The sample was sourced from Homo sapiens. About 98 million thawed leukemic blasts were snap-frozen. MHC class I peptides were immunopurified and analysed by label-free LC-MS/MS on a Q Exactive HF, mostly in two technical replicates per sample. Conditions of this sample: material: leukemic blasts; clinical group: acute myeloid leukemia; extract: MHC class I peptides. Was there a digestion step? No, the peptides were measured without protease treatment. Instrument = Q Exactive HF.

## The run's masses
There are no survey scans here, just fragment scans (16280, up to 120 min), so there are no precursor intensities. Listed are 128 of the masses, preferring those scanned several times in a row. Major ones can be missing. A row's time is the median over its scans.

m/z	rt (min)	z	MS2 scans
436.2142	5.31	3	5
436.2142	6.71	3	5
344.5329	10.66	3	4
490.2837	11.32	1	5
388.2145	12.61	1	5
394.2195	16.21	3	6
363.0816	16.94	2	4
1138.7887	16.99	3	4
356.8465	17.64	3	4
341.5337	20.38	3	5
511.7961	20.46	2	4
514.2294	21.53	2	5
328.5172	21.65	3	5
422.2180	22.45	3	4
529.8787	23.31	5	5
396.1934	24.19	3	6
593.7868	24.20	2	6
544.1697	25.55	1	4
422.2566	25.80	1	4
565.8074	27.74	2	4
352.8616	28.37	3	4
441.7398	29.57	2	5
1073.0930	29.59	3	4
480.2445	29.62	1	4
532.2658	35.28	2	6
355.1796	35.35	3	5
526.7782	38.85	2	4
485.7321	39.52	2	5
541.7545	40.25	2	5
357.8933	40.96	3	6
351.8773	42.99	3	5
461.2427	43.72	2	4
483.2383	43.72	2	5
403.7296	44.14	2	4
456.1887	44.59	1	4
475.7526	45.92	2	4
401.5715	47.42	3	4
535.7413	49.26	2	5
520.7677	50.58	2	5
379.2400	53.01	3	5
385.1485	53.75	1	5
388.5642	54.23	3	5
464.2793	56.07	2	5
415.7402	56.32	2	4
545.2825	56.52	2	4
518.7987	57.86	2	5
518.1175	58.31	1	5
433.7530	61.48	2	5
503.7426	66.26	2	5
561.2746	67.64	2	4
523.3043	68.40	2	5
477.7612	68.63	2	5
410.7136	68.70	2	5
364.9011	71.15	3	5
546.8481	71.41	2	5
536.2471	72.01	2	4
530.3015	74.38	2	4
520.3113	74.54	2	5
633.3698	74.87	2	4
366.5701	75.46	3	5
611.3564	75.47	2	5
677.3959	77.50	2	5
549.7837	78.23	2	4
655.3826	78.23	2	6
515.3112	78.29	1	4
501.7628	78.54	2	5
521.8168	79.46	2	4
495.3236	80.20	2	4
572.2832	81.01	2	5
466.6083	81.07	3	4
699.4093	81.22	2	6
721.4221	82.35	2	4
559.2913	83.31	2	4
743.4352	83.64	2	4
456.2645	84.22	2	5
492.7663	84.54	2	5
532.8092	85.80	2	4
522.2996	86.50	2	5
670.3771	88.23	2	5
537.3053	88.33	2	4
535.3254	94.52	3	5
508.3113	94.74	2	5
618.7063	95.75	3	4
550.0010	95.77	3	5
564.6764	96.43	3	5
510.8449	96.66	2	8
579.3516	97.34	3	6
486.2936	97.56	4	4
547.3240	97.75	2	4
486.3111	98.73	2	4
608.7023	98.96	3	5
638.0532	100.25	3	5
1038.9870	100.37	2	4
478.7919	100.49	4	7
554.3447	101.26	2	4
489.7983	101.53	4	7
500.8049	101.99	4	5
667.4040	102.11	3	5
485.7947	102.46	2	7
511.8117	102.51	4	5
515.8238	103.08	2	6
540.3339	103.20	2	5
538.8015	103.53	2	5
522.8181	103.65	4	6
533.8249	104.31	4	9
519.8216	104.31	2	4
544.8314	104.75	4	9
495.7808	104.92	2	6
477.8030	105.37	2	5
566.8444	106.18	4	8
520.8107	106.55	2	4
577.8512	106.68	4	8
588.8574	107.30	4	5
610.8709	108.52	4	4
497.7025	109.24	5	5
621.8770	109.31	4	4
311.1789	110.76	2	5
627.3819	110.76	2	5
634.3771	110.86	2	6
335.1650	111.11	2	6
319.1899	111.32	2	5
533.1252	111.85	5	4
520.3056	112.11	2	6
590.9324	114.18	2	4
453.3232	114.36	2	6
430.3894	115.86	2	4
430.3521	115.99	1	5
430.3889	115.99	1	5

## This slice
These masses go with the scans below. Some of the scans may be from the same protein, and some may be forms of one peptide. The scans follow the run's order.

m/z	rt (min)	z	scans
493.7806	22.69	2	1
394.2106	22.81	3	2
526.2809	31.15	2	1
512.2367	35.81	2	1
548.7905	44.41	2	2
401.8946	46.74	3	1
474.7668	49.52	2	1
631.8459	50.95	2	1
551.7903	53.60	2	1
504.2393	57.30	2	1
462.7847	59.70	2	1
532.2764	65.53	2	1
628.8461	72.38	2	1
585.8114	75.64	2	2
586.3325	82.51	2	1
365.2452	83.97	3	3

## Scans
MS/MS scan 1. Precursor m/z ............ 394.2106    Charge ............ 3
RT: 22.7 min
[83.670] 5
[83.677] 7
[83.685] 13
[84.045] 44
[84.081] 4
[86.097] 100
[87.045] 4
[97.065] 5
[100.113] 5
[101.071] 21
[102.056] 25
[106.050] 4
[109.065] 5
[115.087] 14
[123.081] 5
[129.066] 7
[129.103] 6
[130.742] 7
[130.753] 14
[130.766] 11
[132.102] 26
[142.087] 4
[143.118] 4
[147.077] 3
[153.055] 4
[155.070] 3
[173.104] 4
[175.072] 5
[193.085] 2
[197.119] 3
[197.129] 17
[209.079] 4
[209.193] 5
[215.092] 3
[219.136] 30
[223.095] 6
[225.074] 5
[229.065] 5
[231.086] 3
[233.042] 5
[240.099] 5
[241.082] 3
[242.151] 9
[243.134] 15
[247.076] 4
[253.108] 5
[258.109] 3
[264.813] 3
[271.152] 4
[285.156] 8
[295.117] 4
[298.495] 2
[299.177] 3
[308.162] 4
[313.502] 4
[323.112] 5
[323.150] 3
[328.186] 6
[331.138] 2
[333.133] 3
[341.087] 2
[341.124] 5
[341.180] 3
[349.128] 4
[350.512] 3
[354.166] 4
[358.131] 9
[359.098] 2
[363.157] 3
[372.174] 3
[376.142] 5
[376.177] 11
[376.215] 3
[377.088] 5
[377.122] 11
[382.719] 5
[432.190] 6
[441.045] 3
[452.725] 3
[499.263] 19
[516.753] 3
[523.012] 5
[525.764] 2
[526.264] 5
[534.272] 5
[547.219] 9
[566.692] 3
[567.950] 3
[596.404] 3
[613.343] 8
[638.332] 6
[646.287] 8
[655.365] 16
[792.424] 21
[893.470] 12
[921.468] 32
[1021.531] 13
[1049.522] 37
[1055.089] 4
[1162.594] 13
Peptide call: NRLDRHEQI
How sure: 98%
Protein: Zinc finger and BTB domain-containing protein 38 (ZBTB38, Q8NAP3)
Annotation: 84.045 imm(E-H2O), 86.097 imm(L/I), 101.071 imm(Q), 102.056 imm(E), 132.102 y1, 242.151 y2-H2O, 243.134 y2-NH3, 271.152 b2, 328.186 b5²⁺, 372.174 y3-NH3, 452.725 b7-NH3²⁺, 499.263 b4, 516.753 b8-NH3²⁺, 526.264 y4, 638.332 b5-NH3, 655.365 b5, 792.424 b6, 893.470 a7, 921.468 b7, 1021.531 a8, 1049.522 b8

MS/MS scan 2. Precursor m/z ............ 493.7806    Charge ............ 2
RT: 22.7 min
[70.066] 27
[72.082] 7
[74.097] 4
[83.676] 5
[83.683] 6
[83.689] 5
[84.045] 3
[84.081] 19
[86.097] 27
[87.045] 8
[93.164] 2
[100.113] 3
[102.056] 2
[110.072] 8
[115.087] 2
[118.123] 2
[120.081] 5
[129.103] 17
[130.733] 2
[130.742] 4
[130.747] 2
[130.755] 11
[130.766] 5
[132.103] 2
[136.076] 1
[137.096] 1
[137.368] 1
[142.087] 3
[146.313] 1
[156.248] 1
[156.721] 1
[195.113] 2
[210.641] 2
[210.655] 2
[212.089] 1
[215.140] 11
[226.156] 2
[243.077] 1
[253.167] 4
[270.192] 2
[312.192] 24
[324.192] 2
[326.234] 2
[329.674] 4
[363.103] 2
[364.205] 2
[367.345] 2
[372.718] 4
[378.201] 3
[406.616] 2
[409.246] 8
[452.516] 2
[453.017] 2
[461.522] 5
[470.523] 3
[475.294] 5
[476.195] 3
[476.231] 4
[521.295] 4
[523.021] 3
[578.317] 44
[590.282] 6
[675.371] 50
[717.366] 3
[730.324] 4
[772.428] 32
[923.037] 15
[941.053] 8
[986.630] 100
Peptide call: LRHNGPPPV
How sure: 99%
Protein: Inositol 1,4,5-triphosphate receptor associated 2 (IRAG2, Q12912)
Annotation: 70.066 imm(P), 72.082 imm(V), 86.097 imm(L/I), 110.072 imm(H), 195.113 int. PP, 215.140 y2, 253.167 b2-NH3, 270.192 b2, 312.192 y3, 329.674 b6-NH3²⁺, 378.201 b7-NH3²⁺, 409.246 y4, 521.295 b4, 578.317 b5, 675.371 b6, 717.366 y7, 772.428 b7

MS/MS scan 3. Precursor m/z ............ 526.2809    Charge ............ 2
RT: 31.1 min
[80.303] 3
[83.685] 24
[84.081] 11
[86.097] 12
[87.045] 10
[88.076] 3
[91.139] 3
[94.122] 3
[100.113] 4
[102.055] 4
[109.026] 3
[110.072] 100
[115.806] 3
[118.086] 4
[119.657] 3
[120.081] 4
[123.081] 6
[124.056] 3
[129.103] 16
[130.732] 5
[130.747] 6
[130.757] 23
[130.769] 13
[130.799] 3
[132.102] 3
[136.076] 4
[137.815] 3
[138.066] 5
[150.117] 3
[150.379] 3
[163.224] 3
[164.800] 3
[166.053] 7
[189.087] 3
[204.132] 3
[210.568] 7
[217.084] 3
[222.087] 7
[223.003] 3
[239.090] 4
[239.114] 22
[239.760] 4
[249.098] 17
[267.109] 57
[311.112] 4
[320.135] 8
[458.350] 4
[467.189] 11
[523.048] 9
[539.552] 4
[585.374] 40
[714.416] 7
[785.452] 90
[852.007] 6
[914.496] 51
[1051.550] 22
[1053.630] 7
Peptide call: HEAEPVRTL
How sure: 99%
Protein: Zinc finger and BTB domain-containing protein 38 (ZBTB38, Q8NAP3)
Annotation: 86.097 imm(L/I), 102.055 imm(E), 110.072 imm(H), 132.102 y1, 239.114 a2, 249.098 b2-H2O, 267.109 b2, 320.135 b3-H2O, 467.189 b4, 585.374 y5, 714.416 y6, 785.452 y7, 914.496 y8, 1051.550 prec

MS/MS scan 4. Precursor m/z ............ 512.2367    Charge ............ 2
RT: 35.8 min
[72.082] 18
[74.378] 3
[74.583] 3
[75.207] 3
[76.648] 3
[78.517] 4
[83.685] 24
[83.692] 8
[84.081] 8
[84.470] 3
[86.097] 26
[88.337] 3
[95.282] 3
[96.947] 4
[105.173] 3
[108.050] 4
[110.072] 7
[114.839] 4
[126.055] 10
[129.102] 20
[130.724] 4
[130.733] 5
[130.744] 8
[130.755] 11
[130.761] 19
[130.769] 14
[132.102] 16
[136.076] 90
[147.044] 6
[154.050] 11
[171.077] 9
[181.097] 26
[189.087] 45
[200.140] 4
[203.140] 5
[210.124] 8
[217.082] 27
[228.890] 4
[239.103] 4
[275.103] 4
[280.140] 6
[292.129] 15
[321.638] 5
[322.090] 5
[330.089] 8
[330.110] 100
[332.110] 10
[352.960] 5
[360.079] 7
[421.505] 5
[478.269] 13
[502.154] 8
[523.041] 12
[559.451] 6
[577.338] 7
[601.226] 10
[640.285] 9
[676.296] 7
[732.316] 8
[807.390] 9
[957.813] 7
Peptide call: SEDDVKM(ox)AL
How sure: 99%
Protein: Heterogeneous nuclear ribonucleoprotein F (HNRNPF, P52597)
Annotation: 72.082 imm(V), 84.081 imm(K-NH3), 86.097 imm(L/I), 132.102 y1, 189.087 a2, 203.140 y2, 217.082 b2, 332.110 b3, 478.269 y4, 577.338 y5, 807.390 y7

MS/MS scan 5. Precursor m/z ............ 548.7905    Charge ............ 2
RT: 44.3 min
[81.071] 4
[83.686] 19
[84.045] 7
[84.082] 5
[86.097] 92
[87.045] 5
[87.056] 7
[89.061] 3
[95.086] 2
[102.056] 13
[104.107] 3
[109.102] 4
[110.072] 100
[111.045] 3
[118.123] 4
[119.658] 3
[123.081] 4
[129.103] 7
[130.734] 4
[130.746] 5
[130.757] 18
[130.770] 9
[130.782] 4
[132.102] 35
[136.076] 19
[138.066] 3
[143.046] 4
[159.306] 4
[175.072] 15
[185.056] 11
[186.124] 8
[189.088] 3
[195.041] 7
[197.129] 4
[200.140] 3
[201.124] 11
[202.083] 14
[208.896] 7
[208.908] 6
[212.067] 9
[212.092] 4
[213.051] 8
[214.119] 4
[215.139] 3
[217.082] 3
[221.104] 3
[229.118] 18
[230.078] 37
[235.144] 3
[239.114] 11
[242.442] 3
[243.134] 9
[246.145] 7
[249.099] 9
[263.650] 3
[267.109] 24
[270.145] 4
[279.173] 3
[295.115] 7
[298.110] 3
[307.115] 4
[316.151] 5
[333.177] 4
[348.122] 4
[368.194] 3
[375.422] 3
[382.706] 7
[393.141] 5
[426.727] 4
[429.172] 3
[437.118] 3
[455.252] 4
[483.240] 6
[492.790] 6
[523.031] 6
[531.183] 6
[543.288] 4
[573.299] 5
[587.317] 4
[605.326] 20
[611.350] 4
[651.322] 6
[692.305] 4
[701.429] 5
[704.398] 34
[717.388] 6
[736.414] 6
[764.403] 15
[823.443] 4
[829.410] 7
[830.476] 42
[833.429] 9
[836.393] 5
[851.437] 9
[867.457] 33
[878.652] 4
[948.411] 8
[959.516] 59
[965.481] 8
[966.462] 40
Peptide call: HEERVISNL
How sure: 99%
Protein: Tuftelin-interacting protein 11 (TFIP11, Q9UBB9)
Annotation: 84.045 imm(E-H2O), 86.097 imm(L/I), 87.056 imm(N), 102.056 imm(E), 110.072 imm(H), 132.102 y1, 201.124 int. IS, 202.083 int. SN, 229.118 y2-NH3, 239.114 a2, 246.145 y2, 249.099 b2-H2O, 267.109 b2, 316.151 y3-NH3, 333.177 y3, 382.706 b6²⁺, 483.240 b8²⁺, 651.322 b5, 701.429 y6, 736.414 a6, 764.403 b6, 823.443 a7, 830.476 y7, 833.429 b7-H2O, 851.437 b7, 959.516 y8, 965.481 b8

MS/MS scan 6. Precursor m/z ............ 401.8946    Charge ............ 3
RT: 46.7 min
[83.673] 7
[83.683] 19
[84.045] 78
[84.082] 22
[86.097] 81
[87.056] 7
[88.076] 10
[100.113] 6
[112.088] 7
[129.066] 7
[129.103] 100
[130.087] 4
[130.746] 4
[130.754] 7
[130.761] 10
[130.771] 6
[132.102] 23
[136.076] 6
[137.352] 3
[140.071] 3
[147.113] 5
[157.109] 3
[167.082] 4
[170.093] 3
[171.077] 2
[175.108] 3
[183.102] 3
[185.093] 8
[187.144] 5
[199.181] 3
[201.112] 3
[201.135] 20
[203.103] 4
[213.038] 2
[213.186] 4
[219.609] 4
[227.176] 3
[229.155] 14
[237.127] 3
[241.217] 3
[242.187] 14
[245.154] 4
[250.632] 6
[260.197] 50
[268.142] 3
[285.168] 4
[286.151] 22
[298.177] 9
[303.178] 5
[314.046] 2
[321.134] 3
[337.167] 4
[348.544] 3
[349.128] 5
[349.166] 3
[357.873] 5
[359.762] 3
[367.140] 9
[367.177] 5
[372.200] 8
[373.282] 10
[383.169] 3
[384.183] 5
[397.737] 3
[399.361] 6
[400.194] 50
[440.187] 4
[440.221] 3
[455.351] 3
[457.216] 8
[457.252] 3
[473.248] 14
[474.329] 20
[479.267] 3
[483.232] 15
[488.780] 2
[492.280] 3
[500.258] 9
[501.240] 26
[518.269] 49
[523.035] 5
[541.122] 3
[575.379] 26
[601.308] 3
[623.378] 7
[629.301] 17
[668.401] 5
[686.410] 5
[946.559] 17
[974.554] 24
Peptide call: RENTQTTIKL
How sure: 99%
Protein: Heterogeneous nuclear ribonucleoprotein K (HNRNPK, P61978)
Annotation: 84.045 imm(E-H2O), 84.082 imm(K-NH3), 86.097 imm(L/I), 87.056 imm(N), 112.088 imm(R-NH3), 132.102 y1, 187.144 y3²⁺, 229.155 y4-NH3²⁺, 242.187 y2-H2O, 260.197 y2, 268.142 b2-H2O, 286.151 b2, 372.200 a3, 373.282 y3, 383.169 b3-NH3, 400.194 b3, 473.248 a4, 474.329 y4, 483.232 b4-H2O, 501.240 b4, 575.379 y5, 601.308 a5, 629.301 b5, 686.410 y6-NH3

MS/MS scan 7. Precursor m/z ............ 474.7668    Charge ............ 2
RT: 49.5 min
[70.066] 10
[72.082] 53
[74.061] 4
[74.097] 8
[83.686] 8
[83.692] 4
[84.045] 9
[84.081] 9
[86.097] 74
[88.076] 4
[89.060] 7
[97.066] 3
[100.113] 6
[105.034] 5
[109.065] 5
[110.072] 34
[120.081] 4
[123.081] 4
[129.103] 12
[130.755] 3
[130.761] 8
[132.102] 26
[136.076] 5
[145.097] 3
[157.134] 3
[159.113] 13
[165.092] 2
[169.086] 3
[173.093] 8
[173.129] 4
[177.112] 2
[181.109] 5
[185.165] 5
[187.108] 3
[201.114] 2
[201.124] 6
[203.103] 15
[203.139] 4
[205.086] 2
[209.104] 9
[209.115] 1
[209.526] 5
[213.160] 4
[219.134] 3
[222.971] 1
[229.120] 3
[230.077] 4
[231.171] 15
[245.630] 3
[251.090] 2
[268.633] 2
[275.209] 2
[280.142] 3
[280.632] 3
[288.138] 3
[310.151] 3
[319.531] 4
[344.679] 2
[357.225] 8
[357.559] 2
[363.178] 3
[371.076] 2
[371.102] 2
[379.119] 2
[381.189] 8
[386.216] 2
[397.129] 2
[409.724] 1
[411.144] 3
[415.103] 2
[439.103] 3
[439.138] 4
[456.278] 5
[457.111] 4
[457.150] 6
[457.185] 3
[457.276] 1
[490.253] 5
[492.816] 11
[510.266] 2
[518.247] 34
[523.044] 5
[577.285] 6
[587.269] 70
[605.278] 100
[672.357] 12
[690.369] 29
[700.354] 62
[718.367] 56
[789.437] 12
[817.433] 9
Peptide call: HATAHSLVL
How sure: 99%
Protein: DNA mismatch repair protein Msh6 (MSH6, P52701)
Annotation: 72.082 imm(V), 74.061 imm(T), 86.097 imm(L/I), 110.072 imm(H), 132.102 y1, 145.097 int. AT-CO, 173.093 int. AT, 173.129 int. SL-CO, 181.109 a2, 201.124 int. SL, 209.104 b2, 213.160 y2-H2O, 231.171 y2, 310.151 b3, 363.178 b4-H2O, 381.189 b4, 490.253 a5, 518.247 b5, 577.285 a6, 587.269 b6-H2O, 605.278 b6, 690.369 a7, 700.354 b7-H2O, 718.367 b7, 789.437 a8, 817.433 b8

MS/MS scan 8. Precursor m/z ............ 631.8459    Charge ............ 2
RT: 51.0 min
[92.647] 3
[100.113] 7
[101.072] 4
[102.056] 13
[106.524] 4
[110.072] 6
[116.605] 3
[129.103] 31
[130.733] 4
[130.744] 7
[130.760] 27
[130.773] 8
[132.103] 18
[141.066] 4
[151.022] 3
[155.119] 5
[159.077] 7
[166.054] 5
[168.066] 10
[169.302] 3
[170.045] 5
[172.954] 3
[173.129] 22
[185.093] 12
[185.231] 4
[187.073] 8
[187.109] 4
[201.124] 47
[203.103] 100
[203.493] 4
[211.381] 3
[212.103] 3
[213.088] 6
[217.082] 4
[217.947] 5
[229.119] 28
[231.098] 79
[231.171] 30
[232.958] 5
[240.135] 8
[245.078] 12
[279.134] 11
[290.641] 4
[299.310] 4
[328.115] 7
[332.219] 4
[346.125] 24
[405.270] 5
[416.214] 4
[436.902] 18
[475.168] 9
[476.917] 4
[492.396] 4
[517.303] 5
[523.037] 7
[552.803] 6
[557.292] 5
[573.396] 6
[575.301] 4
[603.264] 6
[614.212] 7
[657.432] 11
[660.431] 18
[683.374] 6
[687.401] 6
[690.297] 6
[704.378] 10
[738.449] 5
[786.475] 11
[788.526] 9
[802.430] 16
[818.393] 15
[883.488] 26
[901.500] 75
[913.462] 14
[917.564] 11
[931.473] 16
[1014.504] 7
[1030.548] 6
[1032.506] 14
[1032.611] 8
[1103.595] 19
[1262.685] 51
Peptide call: TEDEKSKLTVL
How sure: 99%
Protein: Optineurin (OPTN, Q96CV9)
Annotation: 102.056 imm(E), 132.103 y1, 203.103 a2, 213.088 b2-H2O, 231.098 b2, 231.171 y2, 328.115 b3-H2O, 332.219 y3, 346.125 b3, 475.168 b4, 557.292 b10-H2O²⁺, 573.396 y5, 603.264 b5, 660.431 y6, 690.297 b6, 788.526 y7, 818.393 b7, 913.462 b8-H2O, 917.564 y8, 931.473 b8, 1014.504 b9-H2O, 1262.685 prec

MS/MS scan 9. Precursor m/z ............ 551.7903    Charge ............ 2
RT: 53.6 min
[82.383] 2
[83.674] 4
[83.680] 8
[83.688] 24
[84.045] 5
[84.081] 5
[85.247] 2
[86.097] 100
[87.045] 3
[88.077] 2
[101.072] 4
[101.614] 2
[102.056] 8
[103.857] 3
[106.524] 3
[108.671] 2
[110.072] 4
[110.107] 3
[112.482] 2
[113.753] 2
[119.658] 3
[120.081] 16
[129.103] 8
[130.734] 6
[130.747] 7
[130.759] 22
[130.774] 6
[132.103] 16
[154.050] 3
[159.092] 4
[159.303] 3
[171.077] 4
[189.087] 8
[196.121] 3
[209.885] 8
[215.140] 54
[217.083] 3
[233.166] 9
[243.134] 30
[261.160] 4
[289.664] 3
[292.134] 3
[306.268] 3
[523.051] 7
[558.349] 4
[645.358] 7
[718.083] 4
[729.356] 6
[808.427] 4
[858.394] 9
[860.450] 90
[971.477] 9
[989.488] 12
Peptide call: LESQDRELL
How sure: 99%
Protein: Ribonuclease P protein subunit p38 (RPP38, P78345)
Annotation: 84.045 imm(E-H2O), 86.097 imm(L/I), 101.072 imm(Q), 102.056 imm(E), 132.103 y1, 189.087 int. ES-CO, 215.140 a2, 217.083 int. ES, 243.134 b2, 645.358 y5, 729.356 b6, 858.394 b7, 860.450 y7, 971.477 b8, 989.488 y8

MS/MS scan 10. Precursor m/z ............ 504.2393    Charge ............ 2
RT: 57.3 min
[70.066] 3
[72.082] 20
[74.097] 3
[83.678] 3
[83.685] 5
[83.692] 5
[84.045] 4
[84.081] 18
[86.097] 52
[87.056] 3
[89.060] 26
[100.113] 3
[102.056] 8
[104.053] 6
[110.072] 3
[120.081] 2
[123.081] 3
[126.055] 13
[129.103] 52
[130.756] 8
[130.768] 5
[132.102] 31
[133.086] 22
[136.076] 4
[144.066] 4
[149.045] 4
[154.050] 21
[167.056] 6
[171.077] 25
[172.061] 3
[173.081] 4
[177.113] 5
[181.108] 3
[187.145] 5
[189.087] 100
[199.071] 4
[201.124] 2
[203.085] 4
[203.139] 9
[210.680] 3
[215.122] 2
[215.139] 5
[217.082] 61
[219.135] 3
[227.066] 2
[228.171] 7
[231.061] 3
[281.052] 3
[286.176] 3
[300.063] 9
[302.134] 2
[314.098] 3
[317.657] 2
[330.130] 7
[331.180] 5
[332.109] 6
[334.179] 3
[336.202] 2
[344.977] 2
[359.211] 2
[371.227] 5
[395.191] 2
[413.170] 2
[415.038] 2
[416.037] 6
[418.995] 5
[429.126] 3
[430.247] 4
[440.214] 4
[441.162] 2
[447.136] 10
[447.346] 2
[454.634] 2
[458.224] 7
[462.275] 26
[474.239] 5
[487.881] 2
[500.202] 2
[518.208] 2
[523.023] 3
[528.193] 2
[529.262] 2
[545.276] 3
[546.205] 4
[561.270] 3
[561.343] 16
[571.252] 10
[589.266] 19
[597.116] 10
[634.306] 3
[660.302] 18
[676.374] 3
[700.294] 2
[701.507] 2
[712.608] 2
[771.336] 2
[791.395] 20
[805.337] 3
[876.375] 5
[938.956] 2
Against scan 4, the neutral mass is about 15.99 Da lighter. The peaks in common include that scan's b2, b3, y1 and y2. Moved by the same mass: scan 4's y4 to 462.275, y5 to 561.343, y7 to 791.395.
Peptide call: SEDDVKMAL
How sure: 99%
Protein: Heterogeneous nuclear ribonucleoprotein F (HNRNPF, P52597)
Annotation: 72.082 imm(V), 84.045 imm(E-H2O), 84.081 imm(K-NH3), 86.097 imm(L/I), 102.056 imm(E), 104.053 imm(M), 132.102 y1, 189.087 a2, 199.071 b2-H2O, 203.085 int. MA, 203.139 y2, 217.082 b2, 228.171 int. VK, 231.061 int. DD, 314.098 b3-H2O, 330.130 int. DDV, 331.180 int. KMA, 332.109 b3, 334.179 y3, 359.211 int. VKM, 429.126 b4-H2O, 430.247 int. VKMA, 447.136 b4, 458.224 int. DDVK, 462.275 y4, 474.239 int. DVKM, 518.208 a5, 528.193 b5-H2O, 546.205 b5, 561.343 y5, 676.374 y6, 791.395 y7, 805.337 b7, 876.375 b8

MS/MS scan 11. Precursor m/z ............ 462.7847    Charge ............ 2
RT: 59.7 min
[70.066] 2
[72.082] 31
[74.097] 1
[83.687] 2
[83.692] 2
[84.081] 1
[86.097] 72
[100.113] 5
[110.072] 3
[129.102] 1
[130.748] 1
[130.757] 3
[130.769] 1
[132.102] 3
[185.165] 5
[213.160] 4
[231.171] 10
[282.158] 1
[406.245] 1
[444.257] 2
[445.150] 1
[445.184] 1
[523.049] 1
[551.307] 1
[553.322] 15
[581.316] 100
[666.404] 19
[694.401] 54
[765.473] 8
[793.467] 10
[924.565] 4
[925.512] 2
Peptide call: SRISHLVL
How sure: 95%
Protein: Torsin-1A-interacting protein 1 (TOR1AIP1, Q5JTV8) (or a close relative)
Annotation: 72.082 imm(V), 86.097 imm(L/I), 110.072 imm(H), 132.102 y1, 213.160 y2-H2O, 231.171 y2, 282.158 b5-H2O²⁺, 444.257 b4, 553.322 a5, 581.316 b5, 666.404 a6, 694.401 b6, 765.473 a7, 793.467 b7, 924.565 prec

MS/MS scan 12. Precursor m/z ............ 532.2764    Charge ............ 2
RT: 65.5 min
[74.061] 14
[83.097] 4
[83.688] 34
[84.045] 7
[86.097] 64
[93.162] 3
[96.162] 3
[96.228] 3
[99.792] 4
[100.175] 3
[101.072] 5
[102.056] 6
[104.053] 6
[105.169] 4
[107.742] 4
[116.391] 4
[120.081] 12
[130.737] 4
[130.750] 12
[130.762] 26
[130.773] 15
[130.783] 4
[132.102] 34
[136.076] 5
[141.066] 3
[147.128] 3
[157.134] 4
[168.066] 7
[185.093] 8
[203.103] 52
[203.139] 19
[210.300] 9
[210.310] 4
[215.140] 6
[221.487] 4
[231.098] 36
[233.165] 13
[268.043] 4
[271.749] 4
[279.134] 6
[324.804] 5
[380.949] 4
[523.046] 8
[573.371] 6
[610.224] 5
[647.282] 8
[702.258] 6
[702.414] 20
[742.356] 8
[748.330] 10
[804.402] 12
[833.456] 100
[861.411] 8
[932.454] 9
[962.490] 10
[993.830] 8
Peptide call: TEMERTLAL
How sure: 99%
Protein: Glucose-induced degradation protein 8 homolog (GID8, Q9NWU2)
Annotation: 74.061 a1, 84.045 imm(E-H2O), 86.097 imm(L/I), 102.056 imm(E), 104.053 imm(M), 132.102 y1, 203.103 a2, 203.139 y2, 215.140 int. TL, 231.098 b2, 573.371 y5, 647.282 b5, 702.414 y6, 748.330 b6, 833.456 y7, 861.411 b7, 932.454 b8, 962.490 y8

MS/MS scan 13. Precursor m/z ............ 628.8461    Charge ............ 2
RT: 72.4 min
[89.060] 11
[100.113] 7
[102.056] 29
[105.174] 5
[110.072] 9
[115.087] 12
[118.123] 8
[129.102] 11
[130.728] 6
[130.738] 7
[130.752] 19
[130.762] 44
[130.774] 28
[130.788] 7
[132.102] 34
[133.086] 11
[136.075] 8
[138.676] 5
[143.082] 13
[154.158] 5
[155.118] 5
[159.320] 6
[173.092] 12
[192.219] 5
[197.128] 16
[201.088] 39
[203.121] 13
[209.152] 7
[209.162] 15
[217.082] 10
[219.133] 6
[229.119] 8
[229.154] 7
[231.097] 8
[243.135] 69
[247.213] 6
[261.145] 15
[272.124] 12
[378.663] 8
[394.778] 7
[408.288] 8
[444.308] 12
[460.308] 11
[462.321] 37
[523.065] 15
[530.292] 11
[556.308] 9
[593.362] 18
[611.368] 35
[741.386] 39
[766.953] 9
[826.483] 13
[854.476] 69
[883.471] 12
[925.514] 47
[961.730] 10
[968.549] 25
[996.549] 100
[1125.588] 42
Peptide call: VENRELIAAEL
How sure: 99%
Protein: tRNA (32-2'-O)-methyltransferase regulator THADA (THADA, Q6YHU6)
Annotation: 102.056 imm(E), 115.087 int. AA-CO, 132.102 y1, 143.082 int. AA, 173.092 int. AE-CO, 201.088 int. AE, 229.119 b2, 243.135 y2-H2O, 261.145 y2, 272.124 int. AAE, 741.386 b6, 826.483 a7, 854.476 b7, 925.514 b8, 968.549 a9, 996.549 b9, 1125.588 b10

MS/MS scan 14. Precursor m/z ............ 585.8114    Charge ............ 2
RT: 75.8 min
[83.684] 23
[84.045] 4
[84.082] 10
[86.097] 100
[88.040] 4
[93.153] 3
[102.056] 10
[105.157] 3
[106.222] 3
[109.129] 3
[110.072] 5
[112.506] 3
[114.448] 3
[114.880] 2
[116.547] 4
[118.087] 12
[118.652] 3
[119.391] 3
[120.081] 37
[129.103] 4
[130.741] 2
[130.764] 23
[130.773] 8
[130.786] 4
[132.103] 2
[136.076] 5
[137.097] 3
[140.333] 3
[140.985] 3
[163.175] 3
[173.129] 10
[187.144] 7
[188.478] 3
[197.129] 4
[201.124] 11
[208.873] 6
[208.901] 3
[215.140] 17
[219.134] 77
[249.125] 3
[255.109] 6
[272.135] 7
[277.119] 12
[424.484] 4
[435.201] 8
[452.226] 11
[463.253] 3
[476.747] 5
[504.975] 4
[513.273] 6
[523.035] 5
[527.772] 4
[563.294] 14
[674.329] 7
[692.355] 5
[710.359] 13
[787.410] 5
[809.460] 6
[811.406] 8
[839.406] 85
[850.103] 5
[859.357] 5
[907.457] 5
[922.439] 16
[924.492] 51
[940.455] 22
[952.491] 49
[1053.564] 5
Peptide call: DRYKFEITV
How sure: 99%
Protein: Wolframin (WFS1, O76024)
Annotation: 84.045 imm(E-H2O), 84.082 imm(K-NH3), 86.097 imm(L/I), 88.040 a1, 102.056 imm(E), 118.087 y1, 120.081 imm(F), 136.076 imm(Y), 187.144 int. IT-CO, 197.129 int. IT-H2O, 201.124 y2-H2O, 215.140 int. IT, 219.134 y2, 249.125 int. FE-CO, 255.109 b2-NH3, 272.135 b2, 277.119 int. FE, 435.201 b3, 476.747 b7²⁺, 563.294 b4, 692.355 b5-H2O, 710.359 b5, 811.406 a6, 839.406 b6, 924.492 a7, 952.491 b7

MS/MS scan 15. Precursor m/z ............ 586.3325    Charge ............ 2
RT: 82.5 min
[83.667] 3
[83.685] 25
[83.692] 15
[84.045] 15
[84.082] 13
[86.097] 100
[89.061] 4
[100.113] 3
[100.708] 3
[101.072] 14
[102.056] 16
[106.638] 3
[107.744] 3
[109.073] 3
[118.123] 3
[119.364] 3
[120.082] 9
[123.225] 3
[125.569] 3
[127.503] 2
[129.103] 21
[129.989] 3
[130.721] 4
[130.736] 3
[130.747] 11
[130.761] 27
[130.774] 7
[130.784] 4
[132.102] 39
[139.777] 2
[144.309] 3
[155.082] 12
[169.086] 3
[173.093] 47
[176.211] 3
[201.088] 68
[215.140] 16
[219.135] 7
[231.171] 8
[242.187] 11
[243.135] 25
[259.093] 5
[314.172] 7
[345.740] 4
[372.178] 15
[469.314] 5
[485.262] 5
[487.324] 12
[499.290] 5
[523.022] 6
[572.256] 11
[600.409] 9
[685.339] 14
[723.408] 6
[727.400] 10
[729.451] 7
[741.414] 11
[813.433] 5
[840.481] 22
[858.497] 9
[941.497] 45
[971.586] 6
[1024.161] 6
Peptide call: AELEELKQVL
How sure: 99%
Protein: Inositol 1,4,5-triphosphate receptor associated 2 (IRAG2, Q12912)
Annotation: 84.045 imm(E-H2O), 84.082 imm(K-NH3), 86.097 imm(L/I), 101.072 imm(Q), 102.056 imm(E), 132.102 y1, 173.093 a2, 201.088 b2, 215.140 int. EL-CO, 231.171 y2, 242.187 int. LK, 243.135 int. EL, 259.093 int. EE, 314.172 b3, 372.178 int. ELE, 469.314 y4-H2O, 485.262 int. LEEL, 487.324 y4, 499.290 int. ELKQ, 572.256 b5, 600.409 y5, 685.339 b6, 729.451 y6, 813.433 b7, 840.481 y7-H2O, 858.497 y7, 941.497 b8, 971.586 y8

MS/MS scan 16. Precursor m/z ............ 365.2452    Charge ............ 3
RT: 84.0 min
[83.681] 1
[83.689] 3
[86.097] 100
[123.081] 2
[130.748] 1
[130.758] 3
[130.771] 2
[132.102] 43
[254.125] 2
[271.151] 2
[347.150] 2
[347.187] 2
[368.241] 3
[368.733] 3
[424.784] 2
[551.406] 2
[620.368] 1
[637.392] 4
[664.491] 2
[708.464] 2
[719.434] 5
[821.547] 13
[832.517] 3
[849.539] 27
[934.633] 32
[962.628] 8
Peptide call: NRLPRVLIL
How sure: 99%
Protein: Ubiquitin carboxyl-terminal hydrolase 37 (USP37, Q86T82)
Annotation: 86.097 imm(L/I), 132.102 y1, 254.125 b2-NH3, 271.151 b2, 368.733 b6²⁺, 620.368 b5-NH3, 637.392 b5, 719.434 b6-NH3, 821.547 a7, 832.517 b7-NH3, 849.539 b7, 934.633 a8, 962.628 b8

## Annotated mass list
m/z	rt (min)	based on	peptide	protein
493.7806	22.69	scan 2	LRHNGPPPV	IRAG2
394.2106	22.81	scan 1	NRLDRHEQI	ZBTB38
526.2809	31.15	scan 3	HEAEPVRTL	ZBTB38
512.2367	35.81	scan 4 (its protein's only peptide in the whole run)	SEDDVKM(ox)AL	HNRNPF (rests on one peptide)
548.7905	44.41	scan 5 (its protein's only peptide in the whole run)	HEERVISNL	TFIP11 (rests on one peptide)
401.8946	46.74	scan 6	RENTQTTIKL	HNRNPK
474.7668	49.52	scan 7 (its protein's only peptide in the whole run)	HATAHSLVL	MSH6 (rests on one peptide)
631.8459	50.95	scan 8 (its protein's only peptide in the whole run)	TEDEKSKLTVL	OPTN (rests on one peptide)
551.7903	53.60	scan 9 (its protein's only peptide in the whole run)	LESQDRELL	RPP38 (rests on one peptide)
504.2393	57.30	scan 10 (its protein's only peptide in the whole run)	SEDDVKMAL	HNRNPF (rests on one peptide)
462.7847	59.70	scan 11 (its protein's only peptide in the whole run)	SRISHLVL	TOR1AIP1 (or a close relative) (rests on one peptide)
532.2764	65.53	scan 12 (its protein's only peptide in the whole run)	TEMERTLAL	GID8 (rests on one peptide)
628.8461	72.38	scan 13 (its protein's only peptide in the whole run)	VENRELIAAEL	THADA (rests on one peptide)
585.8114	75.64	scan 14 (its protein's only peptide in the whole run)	DRYKFEITV	WFS1 (rests on one peptide)
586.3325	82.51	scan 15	AELEELKQVL	IRAG2
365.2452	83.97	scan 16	NRLPRVLIL	USP37

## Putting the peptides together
- Scans 1 and 3: 2 peptides of Zinc finger and BTB domain-containing protein 38 (ZBTB38, Q8NAP3). These scans cover residues 210-218 and 384-392 of its 1195 residues.
- Scans 2 and 15: 2 peptides of Inositol 1,4,5-triphosphate receptor associated 2 (IRAG2, Q12912). These scans cover residues 330-339 and 547-555 of its 555 residues.